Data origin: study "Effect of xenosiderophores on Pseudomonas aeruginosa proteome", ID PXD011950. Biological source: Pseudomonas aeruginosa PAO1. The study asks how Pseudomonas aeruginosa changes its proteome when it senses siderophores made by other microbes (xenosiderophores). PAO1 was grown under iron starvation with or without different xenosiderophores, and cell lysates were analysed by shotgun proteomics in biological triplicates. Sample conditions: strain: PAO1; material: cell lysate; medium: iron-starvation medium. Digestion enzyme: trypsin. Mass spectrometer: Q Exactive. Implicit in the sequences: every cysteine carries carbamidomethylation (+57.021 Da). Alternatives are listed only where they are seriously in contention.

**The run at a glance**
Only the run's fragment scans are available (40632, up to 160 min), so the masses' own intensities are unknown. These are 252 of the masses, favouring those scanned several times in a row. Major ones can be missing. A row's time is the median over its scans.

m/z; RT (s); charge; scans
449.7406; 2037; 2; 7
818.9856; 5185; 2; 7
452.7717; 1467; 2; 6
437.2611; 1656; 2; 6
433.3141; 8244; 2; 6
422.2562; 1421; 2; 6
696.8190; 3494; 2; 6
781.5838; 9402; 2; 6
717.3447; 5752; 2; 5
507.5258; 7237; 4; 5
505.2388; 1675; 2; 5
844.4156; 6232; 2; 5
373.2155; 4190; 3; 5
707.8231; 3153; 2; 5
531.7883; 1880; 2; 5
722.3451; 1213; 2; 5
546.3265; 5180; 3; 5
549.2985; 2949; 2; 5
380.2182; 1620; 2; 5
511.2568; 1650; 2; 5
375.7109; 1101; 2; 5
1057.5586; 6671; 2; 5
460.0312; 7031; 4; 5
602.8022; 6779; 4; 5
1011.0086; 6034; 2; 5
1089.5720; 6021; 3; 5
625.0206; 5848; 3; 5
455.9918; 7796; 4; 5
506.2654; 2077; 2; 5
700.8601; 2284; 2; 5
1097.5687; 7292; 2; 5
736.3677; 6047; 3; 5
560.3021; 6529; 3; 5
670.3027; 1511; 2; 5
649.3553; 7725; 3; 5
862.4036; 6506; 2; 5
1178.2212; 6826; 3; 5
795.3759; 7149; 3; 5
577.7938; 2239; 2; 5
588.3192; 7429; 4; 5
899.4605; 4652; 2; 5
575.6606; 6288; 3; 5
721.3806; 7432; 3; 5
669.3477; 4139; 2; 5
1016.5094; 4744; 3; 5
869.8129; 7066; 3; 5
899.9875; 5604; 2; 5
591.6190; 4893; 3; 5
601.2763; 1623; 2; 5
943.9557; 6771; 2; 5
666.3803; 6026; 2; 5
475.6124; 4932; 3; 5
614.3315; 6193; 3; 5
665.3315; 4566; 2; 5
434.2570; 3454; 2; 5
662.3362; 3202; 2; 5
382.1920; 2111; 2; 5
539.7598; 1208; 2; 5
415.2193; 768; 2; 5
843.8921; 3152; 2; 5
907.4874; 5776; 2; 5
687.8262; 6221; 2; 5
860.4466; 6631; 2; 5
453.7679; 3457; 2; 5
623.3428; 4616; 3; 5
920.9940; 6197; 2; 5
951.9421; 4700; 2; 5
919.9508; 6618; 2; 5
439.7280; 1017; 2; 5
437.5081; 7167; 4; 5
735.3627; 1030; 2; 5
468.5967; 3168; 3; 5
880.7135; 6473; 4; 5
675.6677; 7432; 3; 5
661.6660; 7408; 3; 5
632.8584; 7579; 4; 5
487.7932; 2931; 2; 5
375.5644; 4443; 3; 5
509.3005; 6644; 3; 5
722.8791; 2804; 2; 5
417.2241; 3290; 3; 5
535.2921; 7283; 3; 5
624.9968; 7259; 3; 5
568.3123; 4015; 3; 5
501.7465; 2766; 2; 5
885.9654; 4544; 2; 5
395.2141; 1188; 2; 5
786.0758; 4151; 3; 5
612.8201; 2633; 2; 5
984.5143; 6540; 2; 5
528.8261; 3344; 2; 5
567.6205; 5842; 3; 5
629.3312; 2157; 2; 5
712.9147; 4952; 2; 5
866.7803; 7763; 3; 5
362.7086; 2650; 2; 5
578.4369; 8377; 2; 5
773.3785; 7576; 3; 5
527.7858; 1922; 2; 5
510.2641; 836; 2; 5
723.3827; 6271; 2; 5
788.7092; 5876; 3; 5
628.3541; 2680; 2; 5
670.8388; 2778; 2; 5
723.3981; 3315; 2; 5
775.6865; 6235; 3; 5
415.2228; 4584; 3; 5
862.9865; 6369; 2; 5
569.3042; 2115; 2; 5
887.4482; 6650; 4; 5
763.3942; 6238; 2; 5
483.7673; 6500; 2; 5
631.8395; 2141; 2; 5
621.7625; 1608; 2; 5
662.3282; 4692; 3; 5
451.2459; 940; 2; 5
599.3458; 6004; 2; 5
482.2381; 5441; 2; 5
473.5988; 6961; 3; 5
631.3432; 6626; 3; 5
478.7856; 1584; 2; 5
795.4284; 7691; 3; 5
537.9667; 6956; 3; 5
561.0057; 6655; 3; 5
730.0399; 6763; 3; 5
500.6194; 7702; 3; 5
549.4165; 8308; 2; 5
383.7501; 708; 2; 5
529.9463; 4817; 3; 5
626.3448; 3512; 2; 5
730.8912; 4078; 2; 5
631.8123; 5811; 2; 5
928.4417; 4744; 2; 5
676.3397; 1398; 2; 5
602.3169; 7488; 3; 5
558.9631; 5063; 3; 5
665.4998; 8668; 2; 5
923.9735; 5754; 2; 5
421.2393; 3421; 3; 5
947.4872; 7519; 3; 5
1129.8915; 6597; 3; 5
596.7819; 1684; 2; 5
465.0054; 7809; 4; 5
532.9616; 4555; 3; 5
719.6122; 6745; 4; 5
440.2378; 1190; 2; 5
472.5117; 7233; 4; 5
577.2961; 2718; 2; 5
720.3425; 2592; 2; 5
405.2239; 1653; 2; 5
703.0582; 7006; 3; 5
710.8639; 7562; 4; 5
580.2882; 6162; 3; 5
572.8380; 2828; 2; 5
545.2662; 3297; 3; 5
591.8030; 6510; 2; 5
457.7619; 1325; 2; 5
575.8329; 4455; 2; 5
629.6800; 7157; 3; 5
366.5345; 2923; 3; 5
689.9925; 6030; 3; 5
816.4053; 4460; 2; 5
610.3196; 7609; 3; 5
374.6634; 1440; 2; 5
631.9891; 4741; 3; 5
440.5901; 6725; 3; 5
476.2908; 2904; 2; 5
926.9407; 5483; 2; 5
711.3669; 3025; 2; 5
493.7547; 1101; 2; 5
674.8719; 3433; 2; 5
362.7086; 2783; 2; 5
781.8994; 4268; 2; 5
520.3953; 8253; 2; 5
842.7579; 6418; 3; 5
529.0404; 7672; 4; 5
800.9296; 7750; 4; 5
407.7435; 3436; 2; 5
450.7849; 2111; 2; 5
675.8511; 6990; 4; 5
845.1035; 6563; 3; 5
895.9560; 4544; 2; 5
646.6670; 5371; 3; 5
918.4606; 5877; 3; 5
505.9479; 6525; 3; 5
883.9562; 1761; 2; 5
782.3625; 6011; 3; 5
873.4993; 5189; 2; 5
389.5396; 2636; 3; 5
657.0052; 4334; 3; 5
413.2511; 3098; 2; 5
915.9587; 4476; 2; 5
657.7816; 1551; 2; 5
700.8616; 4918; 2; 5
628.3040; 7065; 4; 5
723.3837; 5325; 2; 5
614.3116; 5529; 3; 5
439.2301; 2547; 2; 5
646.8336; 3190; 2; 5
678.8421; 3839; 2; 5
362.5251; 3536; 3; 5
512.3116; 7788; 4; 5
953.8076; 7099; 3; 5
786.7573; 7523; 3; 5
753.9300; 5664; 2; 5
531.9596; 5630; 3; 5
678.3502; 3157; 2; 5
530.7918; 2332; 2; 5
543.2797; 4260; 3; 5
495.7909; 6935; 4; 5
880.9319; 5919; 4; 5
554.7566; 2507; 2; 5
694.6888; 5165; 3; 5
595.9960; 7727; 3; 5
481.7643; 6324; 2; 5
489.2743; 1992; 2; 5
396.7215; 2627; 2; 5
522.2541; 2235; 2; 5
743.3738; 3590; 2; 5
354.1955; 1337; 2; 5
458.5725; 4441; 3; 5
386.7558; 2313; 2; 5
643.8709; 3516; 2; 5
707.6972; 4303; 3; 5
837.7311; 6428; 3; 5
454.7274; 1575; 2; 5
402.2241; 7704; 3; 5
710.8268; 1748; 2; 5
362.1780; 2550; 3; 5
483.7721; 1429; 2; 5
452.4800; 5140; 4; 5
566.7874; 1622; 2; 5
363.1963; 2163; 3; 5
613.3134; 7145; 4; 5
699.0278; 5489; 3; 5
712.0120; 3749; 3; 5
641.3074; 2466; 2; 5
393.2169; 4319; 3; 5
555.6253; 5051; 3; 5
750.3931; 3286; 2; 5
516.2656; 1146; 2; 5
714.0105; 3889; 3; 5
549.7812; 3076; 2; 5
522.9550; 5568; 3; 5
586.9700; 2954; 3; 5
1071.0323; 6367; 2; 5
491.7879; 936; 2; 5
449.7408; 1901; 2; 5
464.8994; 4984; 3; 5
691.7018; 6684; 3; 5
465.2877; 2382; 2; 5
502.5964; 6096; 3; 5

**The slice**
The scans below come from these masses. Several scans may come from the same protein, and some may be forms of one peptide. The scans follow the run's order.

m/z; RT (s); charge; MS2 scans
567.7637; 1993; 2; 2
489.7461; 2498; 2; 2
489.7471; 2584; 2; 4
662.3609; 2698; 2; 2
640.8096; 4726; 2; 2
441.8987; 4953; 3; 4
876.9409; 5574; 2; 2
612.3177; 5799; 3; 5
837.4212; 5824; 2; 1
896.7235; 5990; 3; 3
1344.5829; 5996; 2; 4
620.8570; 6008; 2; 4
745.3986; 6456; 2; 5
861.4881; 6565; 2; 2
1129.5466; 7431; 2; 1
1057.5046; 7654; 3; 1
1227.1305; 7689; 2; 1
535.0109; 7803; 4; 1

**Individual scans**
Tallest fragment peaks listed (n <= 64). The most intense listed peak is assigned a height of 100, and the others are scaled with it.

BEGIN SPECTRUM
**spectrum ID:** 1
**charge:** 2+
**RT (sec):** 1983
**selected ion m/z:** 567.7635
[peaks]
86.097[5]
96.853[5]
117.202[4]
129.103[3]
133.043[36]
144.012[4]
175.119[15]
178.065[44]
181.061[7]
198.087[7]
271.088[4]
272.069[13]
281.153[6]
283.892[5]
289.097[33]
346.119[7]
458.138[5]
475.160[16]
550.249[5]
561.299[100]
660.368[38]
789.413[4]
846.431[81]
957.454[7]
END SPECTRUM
Peptide: CQGEVPSTTR, secure
Protein: AMP nucleosidase (amn, Q9HX46)
Assignments: 175.119 y1, 561.299 y5, 281.153 y5^2, 660.368 y6, 789.413 y7, 846.431 y8, 289.097 b2, 346.119 b3, 475.160 b4, 271.088 b2-H2O, 272.069 b2-NH3, 458.138 b4-NH3, 133.043 a1

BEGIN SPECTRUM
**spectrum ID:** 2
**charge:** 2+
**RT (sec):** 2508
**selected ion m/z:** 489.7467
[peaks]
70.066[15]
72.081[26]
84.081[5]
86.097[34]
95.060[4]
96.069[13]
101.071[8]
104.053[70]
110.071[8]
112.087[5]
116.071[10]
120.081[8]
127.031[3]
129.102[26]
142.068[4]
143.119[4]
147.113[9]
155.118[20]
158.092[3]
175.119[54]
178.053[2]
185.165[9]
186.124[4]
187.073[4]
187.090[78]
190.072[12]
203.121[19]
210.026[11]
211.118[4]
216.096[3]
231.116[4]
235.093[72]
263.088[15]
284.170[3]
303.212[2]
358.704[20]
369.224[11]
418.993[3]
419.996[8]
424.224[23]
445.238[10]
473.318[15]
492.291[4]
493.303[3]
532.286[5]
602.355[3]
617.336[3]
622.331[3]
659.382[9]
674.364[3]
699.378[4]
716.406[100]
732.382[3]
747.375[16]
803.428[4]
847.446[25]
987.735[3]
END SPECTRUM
Peptide: MMGGEGLKR, secure
Protein: Glycine dehydrogenase (decarboxylating) 1 (gcvP1, Q9I137)
Assignments: 175.119 y1, 303.212 y2, 473.318 y4, 602.355 y5, 659.382 y6, 716.406 y7, 358.704 y7^2, 847.446 y8, 424.224 y8^2, 263.088 b2, 158.092 y1-NH3, 699.378 y7-NH3, 235.093 a2, 187.073 int. GE, 84.081 imm. K-NH3, 86.097 imm. L/I, 104.053 imm. M, 112.087 imm. R-NH3

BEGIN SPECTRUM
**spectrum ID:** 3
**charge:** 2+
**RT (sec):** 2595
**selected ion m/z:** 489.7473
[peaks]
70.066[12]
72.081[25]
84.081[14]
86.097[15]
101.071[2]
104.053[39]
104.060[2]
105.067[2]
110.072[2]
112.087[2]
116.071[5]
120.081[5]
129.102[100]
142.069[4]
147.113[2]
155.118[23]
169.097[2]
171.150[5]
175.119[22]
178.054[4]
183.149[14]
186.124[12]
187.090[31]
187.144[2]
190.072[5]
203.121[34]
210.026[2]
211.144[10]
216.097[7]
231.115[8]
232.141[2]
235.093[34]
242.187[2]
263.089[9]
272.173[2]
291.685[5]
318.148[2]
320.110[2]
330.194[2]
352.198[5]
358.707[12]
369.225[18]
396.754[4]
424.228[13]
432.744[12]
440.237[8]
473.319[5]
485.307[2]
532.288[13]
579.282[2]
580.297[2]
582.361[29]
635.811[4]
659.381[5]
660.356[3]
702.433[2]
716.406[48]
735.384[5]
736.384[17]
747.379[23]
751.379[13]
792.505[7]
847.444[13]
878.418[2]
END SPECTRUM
Same precursor as scan 2. Shared peaks include scan 2's b2, y1, y4, y6, y7, y7^2, y8 and y8^2.
Peptide: MMGGEGLKR, secure
Protein: Glycine dehydrogenase (decarboxylating) 1 (gcvP1, Q9I137)
Assignments: 175.119 y1, 473.319 y4, 659.381 y6, 330.194 y6^2, 716.406 y7, 358.707 y7^2, 847.444 y8, 424.228 y8^2, 263.089 b2, 320.110 b3, 235.093 a2, 84.081 imm. K-NH3, 86.097 imm. L/I, 104.053 imm. M, 112.087 imm. R-NH3

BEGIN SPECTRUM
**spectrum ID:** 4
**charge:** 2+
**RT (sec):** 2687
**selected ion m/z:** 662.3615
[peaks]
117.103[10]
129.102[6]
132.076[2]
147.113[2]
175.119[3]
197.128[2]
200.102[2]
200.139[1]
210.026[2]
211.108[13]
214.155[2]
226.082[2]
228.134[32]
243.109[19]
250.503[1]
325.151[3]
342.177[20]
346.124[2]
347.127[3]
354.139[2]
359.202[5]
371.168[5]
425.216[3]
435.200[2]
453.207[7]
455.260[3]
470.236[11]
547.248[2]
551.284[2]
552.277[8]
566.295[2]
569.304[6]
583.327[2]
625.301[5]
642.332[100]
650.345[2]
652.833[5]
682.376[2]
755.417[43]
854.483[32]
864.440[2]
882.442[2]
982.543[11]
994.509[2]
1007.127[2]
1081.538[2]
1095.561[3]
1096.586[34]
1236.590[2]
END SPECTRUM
Peptide: VQNQVIPNQQR, secure
Protein: Isochorismatase-like domain-containing protein (PA5507, Q9HT66)
Assignments: 175.119 y1, 642.332 y5, 755.417 y6, 854.483 y7, 982.543 y8, 1096.586 y9, 228.134 b2, 342.177 b3, 470.236 b4, 569.304 b5, 625.301 y5-NH3, 211.108 b2-NH3, 325.151 b3-NH3, 453.207 b4-NH3, 552.277 b5-NH3, 200.139 a2, 243.109 int. QN, 371.168 int. QNQ, 455.260 int. NQVI

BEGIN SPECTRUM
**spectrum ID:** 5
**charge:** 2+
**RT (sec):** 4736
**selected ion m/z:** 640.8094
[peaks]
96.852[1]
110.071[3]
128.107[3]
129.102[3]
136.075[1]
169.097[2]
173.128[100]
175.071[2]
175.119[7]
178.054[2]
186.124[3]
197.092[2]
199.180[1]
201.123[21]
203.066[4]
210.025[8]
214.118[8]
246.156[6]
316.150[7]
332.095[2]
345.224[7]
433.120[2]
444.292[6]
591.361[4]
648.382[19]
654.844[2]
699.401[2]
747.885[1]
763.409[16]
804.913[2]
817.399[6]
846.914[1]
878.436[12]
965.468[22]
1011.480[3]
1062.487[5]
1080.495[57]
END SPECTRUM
Peptide: SIDSDDGFVVAR, secure
Protein: AMP nucleosidase (amn, Q9HX46)
Assignments: 175.119 y1, 246.156 y2, 345.224 y3, 444.292 y4, 591.361 y5, 648.382 y6, 763.409 y7, 878.436 y8, 965.468 y9, 1080.495 y10, 201.123 b2, 316.150 b3, 1062.487 y10-H2O, 173.128 a2, 175.071 int. DS-CO, 203.066 int. DS, 433.120 int. DSDD

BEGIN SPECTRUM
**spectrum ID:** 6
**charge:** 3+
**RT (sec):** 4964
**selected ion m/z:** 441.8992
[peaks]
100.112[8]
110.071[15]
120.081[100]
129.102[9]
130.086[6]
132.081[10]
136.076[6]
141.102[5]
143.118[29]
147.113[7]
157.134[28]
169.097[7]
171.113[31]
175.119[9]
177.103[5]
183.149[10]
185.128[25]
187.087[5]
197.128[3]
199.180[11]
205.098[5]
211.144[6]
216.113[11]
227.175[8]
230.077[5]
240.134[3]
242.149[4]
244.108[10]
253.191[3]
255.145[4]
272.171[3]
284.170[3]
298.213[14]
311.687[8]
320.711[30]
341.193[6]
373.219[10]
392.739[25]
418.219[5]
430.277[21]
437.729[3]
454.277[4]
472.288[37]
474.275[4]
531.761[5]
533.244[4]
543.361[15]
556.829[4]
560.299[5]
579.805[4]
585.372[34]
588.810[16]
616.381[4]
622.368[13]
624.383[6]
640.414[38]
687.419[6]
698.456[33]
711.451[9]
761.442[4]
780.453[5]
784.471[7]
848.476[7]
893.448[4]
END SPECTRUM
Peptide: FGGDVSHLNLHK, secure
Protein: Glycine dehydrogenase (decarboxylating) 1 (gcvP1, Q9I137)
Assignments: 147.113 y1, 284.170 y2, 624.383 y5, 761.442 y6, 848.476 y7, 474.275 y8^2, 560.299 y10^2, 588.810 y11^2, 205.098 b2, 129.102 y1-H2O, 130.086 y1-NH3, 579.805 y11-H2O^2, 187.087 b2-H2O, 244.108 b3-H2O, 177.103 a2, 230.077 int. GGD, 110.071 imm. H, 120.081 imm. F

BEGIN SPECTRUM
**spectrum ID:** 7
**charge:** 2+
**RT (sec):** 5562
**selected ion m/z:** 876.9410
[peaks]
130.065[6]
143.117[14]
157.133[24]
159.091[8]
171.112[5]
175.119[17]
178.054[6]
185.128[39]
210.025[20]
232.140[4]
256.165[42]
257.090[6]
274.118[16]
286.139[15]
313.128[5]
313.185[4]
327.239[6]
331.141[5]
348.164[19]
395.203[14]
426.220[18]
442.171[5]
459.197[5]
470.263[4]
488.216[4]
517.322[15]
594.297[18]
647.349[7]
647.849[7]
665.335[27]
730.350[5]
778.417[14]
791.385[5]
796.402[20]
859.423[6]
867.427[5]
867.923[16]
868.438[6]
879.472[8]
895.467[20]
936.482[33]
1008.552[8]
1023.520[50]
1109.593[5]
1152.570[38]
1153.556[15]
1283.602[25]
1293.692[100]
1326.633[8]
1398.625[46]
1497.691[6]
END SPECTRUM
Peptide: AIAVDMESGTIAAQGYR, probable
Protein: AMP nucleosidase (amn, Q9HX46)
Assignments: 175.119 y1, 395.203 y3, 594.297 y5, 665.335 y6, 778.417 y7, 879.472 y8, 936.482 y9, 1023.520 y10, 1152.570 y11, 1283.602 y12, 1398.625 y13, 1497.691 y14, 185.128 b2, 256.165 b3, 470.263 b5, 730.350 b7, 157.133 a2, 867.923 prec-H2O^2, 143.117 int. AV-CO, 171.112 int. AV, 286.139 int. AVD

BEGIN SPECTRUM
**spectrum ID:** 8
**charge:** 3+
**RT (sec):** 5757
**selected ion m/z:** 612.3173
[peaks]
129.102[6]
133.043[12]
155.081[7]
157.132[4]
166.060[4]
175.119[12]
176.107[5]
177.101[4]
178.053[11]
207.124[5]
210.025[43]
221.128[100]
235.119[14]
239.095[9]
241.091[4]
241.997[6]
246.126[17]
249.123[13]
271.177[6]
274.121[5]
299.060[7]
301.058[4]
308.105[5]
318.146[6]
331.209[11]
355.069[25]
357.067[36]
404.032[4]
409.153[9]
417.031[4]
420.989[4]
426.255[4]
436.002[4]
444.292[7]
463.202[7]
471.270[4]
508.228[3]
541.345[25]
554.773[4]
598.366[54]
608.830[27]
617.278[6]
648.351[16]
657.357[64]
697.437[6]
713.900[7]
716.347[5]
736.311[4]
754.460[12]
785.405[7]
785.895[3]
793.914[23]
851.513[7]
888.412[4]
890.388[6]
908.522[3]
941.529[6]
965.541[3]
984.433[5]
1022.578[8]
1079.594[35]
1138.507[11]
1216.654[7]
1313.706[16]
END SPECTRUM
Peptide: TFCIPHGGGGPGVGPIGVR, secure
Protein: Glycine dehydrogenase (decarboxylating) 1 (gcvP1, Q9I137)
Assignments: 175.119 y1, 331.209 y3, 444.292 y4, 541.345 y5, 271.177 y5^2, 598.366 y6, 697.437 y7, 754.460 y8, 851.513 y9, 426.255 y9^2, 908.522 y10, 1022.578 y12, 1079.594 y13, 1216.654 y14, 608.830 y14^2, 1313.706 y15, 657.357 y15^2, 713.900 y16^2, 793.914 y17^2, 249.123 b2, 409.153 b3, 984.433 b10, 1138.507 b12, 785.405 y17-NH3^2, 221.128 a2, 155.081 int. GP, 207.124 int. PH-CO, 235.119 int. PH, 246.126 int. CI-CO, 274.121 int. CI, 308.105 int. FC, 463.202 int. PHGGGG, 133.043 imm. C(cam)

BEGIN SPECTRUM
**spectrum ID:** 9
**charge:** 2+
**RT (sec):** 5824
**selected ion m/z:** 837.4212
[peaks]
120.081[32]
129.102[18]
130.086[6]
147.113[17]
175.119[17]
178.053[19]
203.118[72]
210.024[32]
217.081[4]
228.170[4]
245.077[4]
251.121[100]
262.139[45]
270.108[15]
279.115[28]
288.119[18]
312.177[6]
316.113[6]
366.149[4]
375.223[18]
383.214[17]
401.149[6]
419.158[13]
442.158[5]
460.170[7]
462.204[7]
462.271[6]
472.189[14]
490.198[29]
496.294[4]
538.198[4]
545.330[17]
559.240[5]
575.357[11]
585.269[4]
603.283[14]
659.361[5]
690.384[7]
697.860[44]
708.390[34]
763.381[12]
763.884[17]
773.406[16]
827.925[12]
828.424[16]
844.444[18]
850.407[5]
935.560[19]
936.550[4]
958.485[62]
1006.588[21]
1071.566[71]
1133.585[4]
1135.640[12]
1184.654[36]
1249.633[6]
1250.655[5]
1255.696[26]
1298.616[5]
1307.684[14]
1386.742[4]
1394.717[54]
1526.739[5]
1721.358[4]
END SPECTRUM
Peptide: ASEMAILNANYIAHR, probable
Protein: Glycine dehydrogenase (decarboxylating) 1 (gcvP1, Q9I137)
Assignments: 175.119 y1, 312.177 y2, 383.214 y3, 496.294 y4, 659.361 y5, 773.406 y6, 844.444 y7, 958.485 y8, 1071.566 y9, 1184.654 y10, 1255.696 y11, 1386.742 y12, 288.119 b3, 419.158 b4, 490.198 b5, 603.283 b6, 270.108 b3-H2O, 401.149 b4-H2O, 472.189 b5-H2O, 585.269 b6-H2O, 462.204 a5, 828.424 prec-H2O^2
Another precursor seems to contribute: FMSGDEAVKYGLIDK [z=2] - 147.113 y1, 262.139 y2, 279.115 b2, 366.149 b3, 375.223 y3, 538.198 b5, 545.330 y5, 708.390 y6, 935.560 y8, 1006.588 y9, 1135.640 y10, 1250.655 y11, 1307.684 y12, 1394.717 y13

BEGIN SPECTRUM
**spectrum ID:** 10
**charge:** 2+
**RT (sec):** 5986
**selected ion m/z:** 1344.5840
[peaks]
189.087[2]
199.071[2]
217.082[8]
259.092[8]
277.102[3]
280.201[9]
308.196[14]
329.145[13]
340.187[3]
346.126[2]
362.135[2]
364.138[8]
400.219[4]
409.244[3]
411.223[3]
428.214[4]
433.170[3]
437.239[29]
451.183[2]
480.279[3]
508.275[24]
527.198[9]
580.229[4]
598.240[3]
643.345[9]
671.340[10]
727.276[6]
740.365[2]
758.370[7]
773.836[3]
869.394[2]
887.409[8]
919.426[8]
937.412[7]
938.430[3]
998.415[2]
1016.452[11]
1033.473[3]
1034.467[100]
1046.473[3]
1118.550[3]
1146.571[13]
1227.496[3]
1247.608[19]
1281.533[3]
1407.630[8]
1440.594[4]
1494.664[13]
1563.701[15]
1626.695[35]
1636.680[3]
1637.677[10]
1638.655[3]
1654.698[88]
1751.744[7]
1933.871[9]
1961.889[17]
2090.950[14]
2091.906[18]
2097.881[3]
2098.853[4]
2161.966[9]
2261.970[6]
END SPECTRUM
Peptide: VDNVYGDRNLTCSCPPIEAYSEE, secure
Protein: Glycine dehydrogenase (decarboxylating) 1 (gcvP1, Q9I137)
Assignments: 277.102 y2, 364.138 y3, 527.198 y4, 598.240 y5, 727.276 y6, 937.412 y8, 1034.467 y9, 1281.533 y11, 2097.881 y18, 329.145 b3, 428.214 b4, 919.426 b8, 1033.473 b9, 1146.571 b10, 1247.608 b11, 1407.630 b12, 1494.664 b13, 1654.698 b14, 1751.744 b15, 1961.889 b17, 2090.950 b18, 2161.966 b19, 259.092 y2-H2O, 346.126 y3-H2O, 580.229 y5-H2O, 1016.452 b9-NH3, 1636.680 b14-H2O, 1637.677 b14-NH3, 400.219 a4, 1626.695 a14, 189.087 int. SE-CO, 199.071 int. SE-H2O, 217.082 int. SE, 308.196 int. PPI, 340.187 int. PIE, 411.223 int. PIEA, 437.239 int. PPIE, 451.183 int. EAYS, 508.275 int. PPIEA, 671.340 int. PPIEAY

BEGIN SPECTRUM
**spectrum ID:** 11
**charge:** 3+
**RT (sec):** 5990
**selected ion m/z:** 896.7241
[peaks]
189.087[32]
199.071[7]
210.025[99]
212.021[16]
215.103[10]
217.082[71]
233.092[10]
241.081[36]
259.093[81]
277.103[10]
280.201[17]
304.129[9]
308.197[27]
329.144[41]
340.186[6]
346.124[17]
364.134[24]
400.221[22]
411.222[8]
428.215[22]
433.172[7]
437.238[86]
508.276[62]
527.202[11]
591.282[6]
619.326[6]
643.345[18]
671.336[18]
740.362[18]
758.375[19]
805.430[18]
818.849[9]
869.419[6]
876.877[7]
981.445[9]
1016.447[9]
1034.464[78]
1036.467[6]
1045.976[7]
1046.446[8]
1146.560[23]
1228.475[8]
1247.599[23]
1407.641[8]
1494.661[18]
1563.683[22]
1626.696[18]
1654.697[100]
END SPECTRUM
Same neutral mass as scan 10, at another charge and at about the same time. The peaks in common include that scan's b11, b12, b13, b14, y2, y3, y4 and y9.
Peptide: VDNVYGDRNLTCSCPPIEAYSEE, secure
Protein: Glycine dehydrogenase (decarboxylating) 1 (gcvP1, Q9I137)
Assignments: 277.103 y2, 364.134 y3, 527.202 y4, 1034.464 y9, 215.103 b2, 329.144 b3, 428.215 b4, 591.282 b5, 1146.560 b10, 1247.599 b11, 1407.641 b12, 1494.661 b13, 1654.697 b14, 981.445 b17^2, 1045.976 b18^2, 259.093 y2-H2O, 346.124 y3-H2O, 1016.447 b9-NH3, 818.849 b14-H2O^2, 400.221 a4, 1626.696 a14, 189.087 int. SE-CO, 199.071 int. SE-H2O, 217.082 int. SE, 308.197 int. PPI, 340.186 int. PIE, 411.222 int. PIEA, 437.238 int. PPIE, 508.276 int. PPIEA, 671.336 int. PPIEAY

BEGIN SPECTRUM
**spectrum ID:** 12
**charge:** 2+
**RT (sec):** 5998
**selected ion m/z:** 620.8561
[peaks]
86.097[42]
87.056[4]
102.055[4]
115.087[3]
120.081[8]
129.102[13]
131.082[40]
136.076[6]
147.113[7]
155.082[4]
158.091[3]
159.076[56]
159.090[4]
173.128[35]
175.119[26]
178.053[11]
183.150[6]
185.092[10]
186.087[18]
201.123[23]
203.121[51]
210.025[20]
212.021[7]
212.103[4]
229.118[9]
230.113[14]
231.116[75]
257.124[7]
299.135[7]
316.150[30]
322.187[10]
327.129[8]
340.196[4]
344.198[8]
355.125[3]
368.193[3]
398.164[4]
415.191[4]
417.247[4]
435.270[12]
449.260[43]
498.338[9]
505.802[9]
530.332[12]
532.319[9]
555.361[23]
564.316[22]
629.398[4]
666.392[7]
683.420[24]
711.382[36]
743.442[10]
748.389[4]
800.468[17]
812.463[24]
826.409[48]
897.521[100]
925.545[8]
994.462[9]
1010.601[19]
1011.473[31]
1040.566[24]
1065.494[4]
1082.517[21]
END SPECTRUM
Peptide: MVLPGNVIIER, secure
Protein: AMP nucleosidase (amn, Q9HX46)
Assignments: 175.119 y1, 417.247 y3, 530.332 y4, 629.398 y5, 743.442 y6, 800.468 y7, 897.521 y8, 449.260 y8^2, 1010.601 y9, 505.802 y9^2, 231.116 b2, 344.198 b3, 711.382 b7, 158.091 y1-NH3, 203.121 a2, 155.082 int. PG, 368.193 int. PGNV, 86.097 imm. L/I, 87.056 imm. N, 102.055 imm. E
Another precursor seems to contribute: SLDLEQGPLLR [z=2] - 201.123 b2, 316.150 b3, 498.338 y4, 555.361 y5, 683.420 y6, 812.463 y7, 925.545 y8

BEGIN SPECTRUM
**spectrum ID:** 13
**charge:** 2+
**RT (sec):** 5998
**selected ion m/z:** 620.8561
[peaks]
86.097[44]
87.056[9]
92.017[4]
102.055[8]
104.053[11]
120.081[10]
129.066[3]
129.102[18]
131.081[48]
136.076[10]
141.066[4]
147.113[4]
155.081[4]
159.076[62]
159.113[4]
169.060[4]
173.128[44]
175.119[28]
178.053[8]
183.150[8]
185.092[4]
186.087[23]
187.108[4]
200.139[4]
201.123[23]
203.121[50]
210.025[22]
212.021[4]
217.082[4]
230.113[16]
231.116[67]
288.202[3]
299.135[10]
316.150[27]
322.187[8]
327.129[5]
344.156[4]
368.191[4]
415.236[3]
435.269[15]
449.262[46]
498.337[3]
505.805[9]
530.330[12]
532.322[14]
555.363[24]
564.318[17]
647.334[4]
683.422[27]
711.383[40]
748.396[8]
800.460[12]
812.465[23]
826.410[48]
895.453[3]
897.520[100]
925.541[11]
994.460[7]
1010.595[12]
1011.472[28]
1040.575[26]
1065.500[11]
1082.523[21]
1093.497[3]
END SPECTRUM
Same precursor as scan 12 and at about the same time. Recurring here: that scan's b7, y1, y4, y7, y8, y8^2, y9 and y9^2.
Peptide: MVLPGNVIIER, probable
Protein: AMP nucleosidase (amn, Q9HX46)
Assignments: 175.119 y1, 530.330 y4, 800.460 y7, 897.520 y8, 449.262 y8^2, 1010.595 y9, 505.805 y9^2, 231.116 b2, 711.383 b7, 203.121 a2, 368.191 int. PGNV, 86.097 imm. L/I, 87.056 imm. N, 102.055 imm. E, 104.053 imm. M
Another precursor seems to contribute: SLDLEQGPLLR [z=2] - 201.123 b2, 288.202 y2, 316.150 b3, 498.337 y4, 555.363 y5, 683.422 y6, 812.465 y7, 925.541 y8, 1040.575 y9

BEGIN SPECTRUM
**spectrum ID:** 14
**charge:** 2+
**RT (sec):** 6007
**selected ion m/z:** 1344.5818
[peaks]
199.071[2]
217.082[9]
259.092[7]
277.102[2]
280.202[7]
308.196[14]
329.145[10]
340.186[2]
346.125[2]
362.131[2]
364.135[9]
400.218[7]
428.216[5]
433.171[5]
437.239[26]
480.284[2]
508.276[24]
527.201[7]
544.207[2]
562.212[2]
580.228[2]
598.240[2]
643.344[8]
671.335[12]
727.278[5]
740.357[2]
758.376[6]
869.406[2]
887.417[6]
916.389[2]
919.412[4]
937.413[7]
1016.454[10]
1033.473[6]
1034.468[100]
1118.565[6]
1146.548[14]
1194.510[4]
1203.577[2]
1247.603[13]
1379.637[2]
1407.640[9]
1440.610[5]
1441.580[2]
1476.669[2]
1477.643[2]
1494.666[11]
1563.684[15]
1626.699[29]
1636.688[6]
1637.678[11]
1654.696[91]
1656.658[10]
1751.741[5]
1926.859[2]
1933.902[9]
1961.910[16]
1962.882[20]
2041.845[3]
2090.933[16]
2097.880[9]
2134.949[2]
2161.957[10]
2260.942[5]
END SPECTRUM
Same neutral mass as scan 11, at another charge and at about the same time. Recurring here: scan 11's b11, b12, b13, b14, y2, y3, y4 and y9.
Peptide: VDNVYGDRNLTCSCPPIEAYSEE, secure
Protein: Glycine dehydrogenase (decarboxylating) 1 (gcvP1, Q9I137)
Assignments: 277.102 y2, 364.135 y3, 527.201 y4, 598.240 y5, 727.278 y6, 937.413 y8, 1034.468 y9, 1194.510 y10, 1441.580 y12, 2097.880 y18, 2260.942 y19, 329.145 b3, 428.216 b4, 919.412 b8, 1033.473 b9, 1146.548 b10, 1247.603 b11, 1407.640 b12, 1494.666 b13, 1654.696 b14, 1751.741 b15, 1961.910 b17, 2090.933 b18, 2161.957 b19, 259.092 y2-H2O, 346.125 y3-H2O, 580.228 y5-H2O, 1016.454 b9-NH3, 1476.669 b13-H2O, 1477.643 b13-NH3, 1636.688 b14-H2O, 1637.678 b14-NH3, 916.389 b16-NH3^2, 400.218 a4, 1118.565 a10, 1379.637 a12, 1626.699 a14, 1933.902 a17, 199.071 int. SE-H2O, 217.082 int. SE, 308.196 int. PPI, 340.186 int. PIE, 437.239 int. PPIE, 508.276 int. PPIEA

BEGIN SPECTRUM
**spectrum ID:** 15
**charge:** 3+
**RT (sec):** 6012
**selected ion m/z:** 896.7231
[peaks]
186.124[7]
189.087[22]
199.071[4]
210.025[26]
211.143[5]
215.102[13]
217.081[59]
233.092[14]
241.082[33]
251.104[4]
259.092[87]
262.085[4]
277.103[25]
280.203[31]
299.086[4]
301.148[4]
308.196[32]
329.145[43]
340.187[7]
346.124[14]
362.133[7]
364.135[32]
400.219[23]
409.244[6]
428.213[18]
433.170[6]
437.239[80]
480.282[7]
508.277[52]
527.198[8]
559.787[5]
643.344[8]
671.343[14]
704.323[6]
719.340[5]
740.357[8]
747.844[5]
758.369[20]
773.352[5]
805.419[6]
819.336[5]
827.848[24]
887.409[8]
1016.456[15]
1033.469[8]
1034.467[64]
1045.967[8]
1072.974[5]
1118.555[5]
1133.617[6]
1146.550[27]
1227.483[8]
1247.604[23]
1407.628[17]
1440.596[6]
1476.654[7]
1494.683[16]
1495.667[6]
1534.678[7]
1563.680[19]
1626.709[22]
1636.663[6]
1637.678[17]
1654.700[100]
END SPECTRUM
The same neutral mass as scan 14, in a different charge state and at about the same time. Shared peaks include that scan's b10, b11, b12, b14, y2, y3, y4 and y9.
Peptide: VDNVYGDRNLTCSCPPIEAYSEE, secure
Protein: Glycine dehydrogenase (decarboxylating) 1 (gcvP1, Q9I137)
Assignments: 277.103 y2, 364.135 y3, 527.198 y4, 1034.467 y9, 215.102 b2, 329.145 b3, 428.213 b4, 1033.469 b9, 1146.550 b10, 1247.604 b11, 1407.628 b12, 704.323 b12^2, 747.844 b13^2, 1654.700 b14, 827.848 b14^2, 1045.967 b18^2, 259.092 y2-H2O, 346.124 y3-H2O, 1476.654 b13-H2O, 1637.678 b14-NH3, 819.336 b14-NH3^2, 1072.974 b19-NH3^2, 301.148 a3, 400.219 a4, 1118.555 a10, 1626.709 a14, 189.087 int. SE-CO, 199.071 int. SE-H2O, 211.143 int. PI, 217.081 int. SE, 233.092 int. YS-H2O, 251.104 int. YS, 262.085 int. TC, 308.196 int. PPI, 340.187 int. PIE, 437.239 int. PPIE, 508.277 int. PPIEA, 671.343 int. PPIEAY

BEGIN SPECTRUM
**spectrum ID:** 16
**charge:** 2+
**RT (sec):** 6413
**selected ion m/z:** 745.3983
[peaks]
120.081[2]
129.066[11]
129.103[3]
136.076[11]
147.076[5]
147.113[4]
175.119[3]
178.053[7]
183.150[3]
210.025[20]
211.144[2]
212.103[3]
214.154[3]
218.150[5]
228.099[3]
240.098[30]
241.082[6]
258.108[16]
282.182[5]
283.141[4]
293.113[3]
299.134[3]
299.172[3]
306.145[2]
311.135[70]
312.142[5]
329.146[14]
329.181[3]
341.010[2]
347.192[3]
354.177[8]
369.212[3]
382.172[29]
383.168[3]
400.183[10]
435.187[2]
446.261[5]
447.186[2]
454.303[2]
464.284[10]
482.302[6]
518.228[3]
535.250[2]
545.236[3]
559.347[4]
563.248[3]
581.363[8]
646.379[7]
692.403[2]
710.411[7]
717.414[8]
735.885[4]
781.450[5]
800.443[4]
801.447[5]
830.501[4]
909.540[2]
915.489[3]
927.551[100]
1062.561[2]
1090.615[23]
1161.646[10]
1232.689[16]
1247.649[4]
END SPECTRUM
Peptide: EQAAYPLASLVEAK, secure
Protein: Glycine dehydrogenase (decarboxylating) 1 (gcvP1, Q9I137)
Assignments: 147.113 y1, 218.150 y2, 347.192 y3, 446.261 y4, 559.347 y5, 646.379 y6, 717.414 y7, 830.501 y8, 927.551 y9, 464.284 y9^2, 1090.615 y10, 1161.646 y11, 1232.689 y12, 258.108 b2, 329.146 b3, 400.183 b4, 563.248 b5, 129.103 y1-H2O, 329.181 y3-H2O, 909.540 y9-H2O, 240.098 b2-H2O, 241.082 b2-NH3, 311.135 b3-H2O, 382.172 b4-H2O, 545.236 b5-H2O, 535.250 a5, 183.150 int. PL-CO, 211.144 int. PL, 282.182 int. PLA, 306.145 int. AAY, 369.212 int. PLAS, 581.363 int. PLASLV, 136.076 imm. Y

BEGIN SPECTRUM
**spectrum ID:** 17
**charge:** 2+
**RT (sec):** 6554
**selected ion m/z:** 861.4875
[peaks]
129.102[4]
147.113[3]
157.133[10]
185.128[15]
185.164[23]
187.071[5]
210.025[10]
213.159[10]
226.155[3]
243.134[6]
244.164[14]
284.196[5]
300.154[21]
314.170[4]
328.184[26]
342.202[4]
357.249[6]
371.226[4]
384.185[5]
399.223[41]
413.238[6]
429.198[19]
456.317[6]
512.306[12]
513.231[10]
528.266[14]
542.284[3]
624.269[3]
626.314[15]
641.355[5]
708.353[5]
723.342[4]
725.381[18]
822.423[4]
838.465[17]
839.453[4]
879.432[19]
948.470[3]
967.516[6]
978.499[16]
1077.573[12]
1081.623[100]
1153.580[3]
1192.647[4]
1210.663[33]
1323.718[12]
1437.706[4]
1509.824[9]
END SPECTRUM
Peptide: VIDALEPTANEIVLPK, secure
Protein: Isochorismatase-like domain-containing protein (PA5507, Q9HT66)
Assignments: 147.113 y1, 244.164 y2, 357.249 y3, 456.317 y4, 1081.623 y10, 1210.663 y11, 1509.824 y14, 213.159 b2, 328.184 b3, 399.223 b4, 512.306 b5, 641.355 b6, 839.453 b8, 1153.580 b11, 129.102 y1-H2O, 226.155 y2-H2O, 1192.647 y11-H2O, 185.164 a2, 371.226 a4, 187.071 int. DA, 243.134 int. LE, 300.154 int. IDA, 314.170 int. ALE, 342.202 int. EIV, 384.185 int. PTAN, 413.238 int. IDAL, 429.198 int. DALE, 513.231 int. PTANE, 626.314 int. PTANEI
Another precursor seems to contribute: ALVNNMVVGVSQGFER [z=2] - 185.128 b2, 284.196 b3, 723.342 y6, 879.432 y8, 978.499 y9, 1077.573 y10

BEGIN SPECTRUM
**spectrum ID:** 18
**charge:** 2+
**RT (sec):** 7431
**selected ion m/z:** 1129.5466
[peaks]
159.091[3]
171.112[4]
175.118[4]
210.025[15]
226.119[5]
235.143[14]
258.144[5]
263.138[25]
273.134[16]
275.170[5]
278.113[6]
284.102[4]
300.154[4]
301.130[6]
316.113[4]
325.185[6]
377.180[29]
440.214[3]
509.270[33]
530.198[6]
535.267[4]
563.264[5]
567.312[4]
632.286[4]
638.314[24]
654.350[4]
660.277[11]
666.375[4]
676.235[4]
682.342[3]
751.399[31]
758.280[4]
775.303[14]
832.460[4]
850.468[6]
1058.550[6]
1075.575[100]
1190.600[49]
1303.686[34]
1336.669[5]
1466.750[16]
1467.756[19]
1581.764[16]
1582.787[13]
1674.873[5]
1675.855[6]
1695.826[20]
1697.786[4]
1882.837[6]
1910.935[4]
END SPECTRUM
Peptide: VYNWNDYIDPQVLESFQK, secure
Protein: Probable periplasmic polyamine binding protein (PA0295, Q9I6J6)
Assignments: 275.170 y2, 509.270 y4, 638.314 y5, 751.399 y6, 850.468 y7, 1075.575 y9, 1190.600 y10, 1303.686 y11, 1466.750 y12, 1581.764 y13, 1695.826 y14, 263.138 b2, 377.180 b3, 563.264 b4, 258.144 y2-NH3, 832.460 y7-H2O, 1058.550 y9-NH3, 660.277 b5-NH3, 775.303 b6-NH3, 235.143 a2, 535.267 a4, 226.119 int. PQ, 273.134 int. NW-CO, 278.113 int. YN, 301.130 int. NW, 325.185 int. PQV, 440.214 int. DPQV, 530.198 int. NWND, 567.312 int. PQVLE, 159.091 imm. W, 1467.756 y12 M+1

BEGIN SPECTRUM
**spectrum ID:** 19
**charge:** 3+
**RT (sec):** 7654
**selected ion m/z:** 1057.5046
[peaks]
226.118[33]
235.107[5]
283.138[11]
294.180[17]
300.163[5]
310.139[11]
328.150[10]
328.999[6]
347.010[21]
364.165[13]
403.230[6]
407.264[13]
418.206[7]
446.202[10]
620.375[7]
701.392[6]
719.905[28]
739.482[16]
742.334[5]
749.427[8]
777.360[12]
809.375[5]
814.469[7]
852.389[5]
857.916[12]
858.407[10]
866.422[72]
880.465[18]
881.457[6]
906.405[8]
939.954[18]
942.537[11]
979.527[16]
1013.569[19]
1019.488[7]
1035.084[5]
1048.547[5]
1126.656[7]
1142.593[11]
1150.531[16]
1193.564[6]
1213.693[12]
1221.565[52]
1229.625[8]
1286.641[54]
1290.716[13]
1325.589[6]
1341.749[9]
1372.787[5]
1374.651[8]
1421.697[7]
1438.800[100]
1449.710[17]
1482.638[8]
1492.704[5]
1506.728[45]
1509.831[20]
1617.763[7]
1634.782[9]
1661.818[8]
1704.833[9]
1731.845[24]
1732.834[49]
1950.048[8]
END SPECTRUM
Peptide: LMDFGFHAPTMSFPVAGTLMIEPTESESK, probable
Protein: Glycine dehydrogenase (decarboxylating) 1 (gcvP1, Q9I137)
Assignments: 777.360 y7, 906.405 y8, 1019.488 y9, 1150.531 y10, 1421.697 y13, 1492.704 y14, 1482.638 b13

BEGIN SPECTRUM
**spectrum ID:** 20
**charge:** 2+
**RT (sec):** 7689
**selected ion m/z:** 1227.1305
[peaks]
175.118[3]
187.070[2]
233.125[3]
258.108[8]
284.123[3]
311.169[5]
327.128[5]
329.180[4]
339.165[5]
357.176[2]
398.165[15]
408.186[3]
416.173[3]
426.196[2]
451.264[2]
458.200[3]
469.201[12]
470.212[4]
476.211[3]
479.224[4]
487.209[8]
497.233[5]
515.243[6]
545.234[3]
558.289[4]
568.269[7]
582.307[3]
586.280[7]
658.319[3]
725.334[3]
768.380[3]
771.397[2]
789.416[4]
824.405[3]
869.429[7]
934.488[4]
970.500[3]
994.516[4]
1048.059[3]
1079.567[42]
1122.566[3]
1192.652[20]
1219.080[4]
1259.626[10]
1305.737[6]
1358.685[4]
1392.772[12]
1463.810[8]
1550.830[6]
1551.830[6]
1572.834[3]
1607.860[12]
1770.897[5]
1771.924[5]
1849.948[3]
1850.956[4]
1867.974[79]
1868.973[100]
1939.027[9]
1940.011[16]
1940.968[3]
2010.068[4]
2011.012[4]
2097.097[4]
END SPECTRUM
Peptide: EGAVSAAPYGSASILPITWMYIR, secure
Protein: Glycine dehydrogenase (decarboxylating) 1 (gcvP1, Q9I137)
Assignments: 175.118 y1, 451.264 y3, 582.307 y4, 768.380 y5, 869.429 y6, 1079.567 y8, 1192.652 y9, 1305.737 y10, 1392.772 y11, 1463.810 y12, 1550.830 y13, 1607.860 y14, 1770.897 y15, 1867.974 y16, 934.488 y16^2, 1939.027 y17, 2010.068 y18, 2097.097 y19, 187.070 b2, 258.108 b3, 357.176 b4, 515.243 b6, 586.280 b7, 1849.948 y16-H2O, 1850.956 y16-NH3, 339.165 b4-H2O, 426.196 b5-H2O, 497.233 b6-H2O, 568.269 b7-H2O, 329.180 a4, 558.289 a7, 476.211 int. PYGSA, 1551.830 y13 M+1, 1868.973 y16 M+1
Another precursor seems to contribute: TFGGEFNETLVHQAVVAYMAGGR [z=2] - 725.334 y7, 824.405 y8, 994.516 y10, 1122.566 y11, 1259.626 y12, 1572.834 y15

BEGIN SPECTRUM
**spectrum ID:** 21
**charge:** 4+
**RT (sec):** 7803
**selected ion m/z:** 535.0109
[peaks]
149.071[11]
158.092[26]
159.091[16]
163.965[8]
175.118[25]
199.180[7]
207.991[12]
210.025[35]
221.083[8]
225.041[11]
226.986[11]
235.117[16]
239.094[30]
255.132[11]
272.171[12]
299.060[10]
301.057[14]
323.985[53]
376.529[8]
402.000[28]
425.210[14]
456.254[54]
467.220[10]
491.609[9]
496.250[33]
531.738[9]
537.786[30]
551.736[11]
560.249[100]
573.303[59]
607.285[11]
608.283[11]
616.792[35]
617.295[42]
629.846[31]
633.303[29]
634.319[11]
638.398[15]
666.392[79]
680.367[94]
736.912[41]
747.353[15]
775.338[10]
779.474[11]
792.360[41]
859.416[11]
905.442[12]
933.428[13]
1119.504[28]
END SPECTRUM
Peptide: NAPHTAAELLGEWNHAYSR, secure
Protein: Glycine dehydrogenase (decarboxylating) 1 (gcvP1, Q9I137)
Assignments: 175.118 y1, 425.210 y3, 496.250 y4, 633.303 y5, 747.353 y6, 933.428 y7, 467.220 y7^2, 531.738 y8^2, 1119.504 y9, 560.249 y9^2, 616.792 y10^2, 859.416 y15^2, 792.360 b8, 905.442 b9, 551.736 y9-NH3^2, 608.283 y10-NH3^2, 775.338 b8-NH3, 158.092 a2, 159.091 imm. W, 617.295 y10^2 M+1

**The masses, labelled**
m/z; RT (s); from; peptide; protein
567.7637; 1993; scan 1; CQGEVPSTTR; amn
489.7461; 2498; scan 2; MMGGEGLKR; gcvP1
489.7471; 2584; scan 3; MMGGEGLKR; gcvP1
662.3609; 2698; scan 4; VQNQVIPNQQR; Isochorismatase-like domain-containing protein (Q9HT66)
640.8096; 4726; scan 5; SIDSDDGFVVAR; amn
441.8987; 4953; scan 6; FGGDVSHLNLHK; gcvP1
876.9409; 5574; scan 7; AIAVDMESGTIAAQGYR; amn
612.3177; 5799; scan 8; TFCIPHGGGGPGVGPIGVR; gcvP1
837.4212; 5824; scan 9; ASEMAILNANYIAHR; gcvP1
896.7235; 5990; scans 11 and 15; VDNVYGDRNLTCSCPPIEAYSEE; gcvP1
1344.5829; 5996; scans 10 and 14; VDNVYGDRNLTCSCPPIEAYSEE; gcvP1
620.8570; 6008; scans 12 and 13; MVLPGNVIIER; amn
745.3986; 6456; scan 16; EQAAYPLASLVEAK; gcvP1
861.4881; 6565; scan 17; VIDALEPTANEIVLPK; Isochorismatase-like domain-containing protein (Q9HT66)
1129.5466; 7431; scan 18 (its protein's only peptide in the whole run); VYNWNDYIDPQVLESFQK; Probable periplasmic polyamine binding protein (Q9I6J6) (rests on one peptide)
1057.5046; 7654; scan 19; LMDFGFHAPTMSFPVAGTLMIEPTESESK; gcvP1
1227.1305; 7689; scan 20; EGAVSAAPYGSASILPITWMYIR; gcvP1
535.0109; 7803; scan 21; NAPHTAAELLGEWNHAYSR; gcvP1

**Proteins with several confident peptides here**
- Scans 1, 5, 7, 12 and 13: 4 peptides of AMP nucleosidase (amn, Q9HX46). These scans cover residues 10-21, 74-83, 244-254 and 414-430 of its 499 residues.
- Scans 2, 3, 6, 8, 9, 10, 11, 14, 15, 16, 19, 20 and 21: 9 peptides of Glycine dehydrogenase (decarboxylating) 1 (gcvP1, Q9I137). These scans cover residues 700-730, 747-793, 835-863, 897-929 and 937-959 of its 959 residues.
- Scans 4 and 17: 2 peptides of Isochorismatase-like domain-containing protein (PA5507, Q9HT66). These scans cover residues 51-61 and 108-123 of its 217 residues.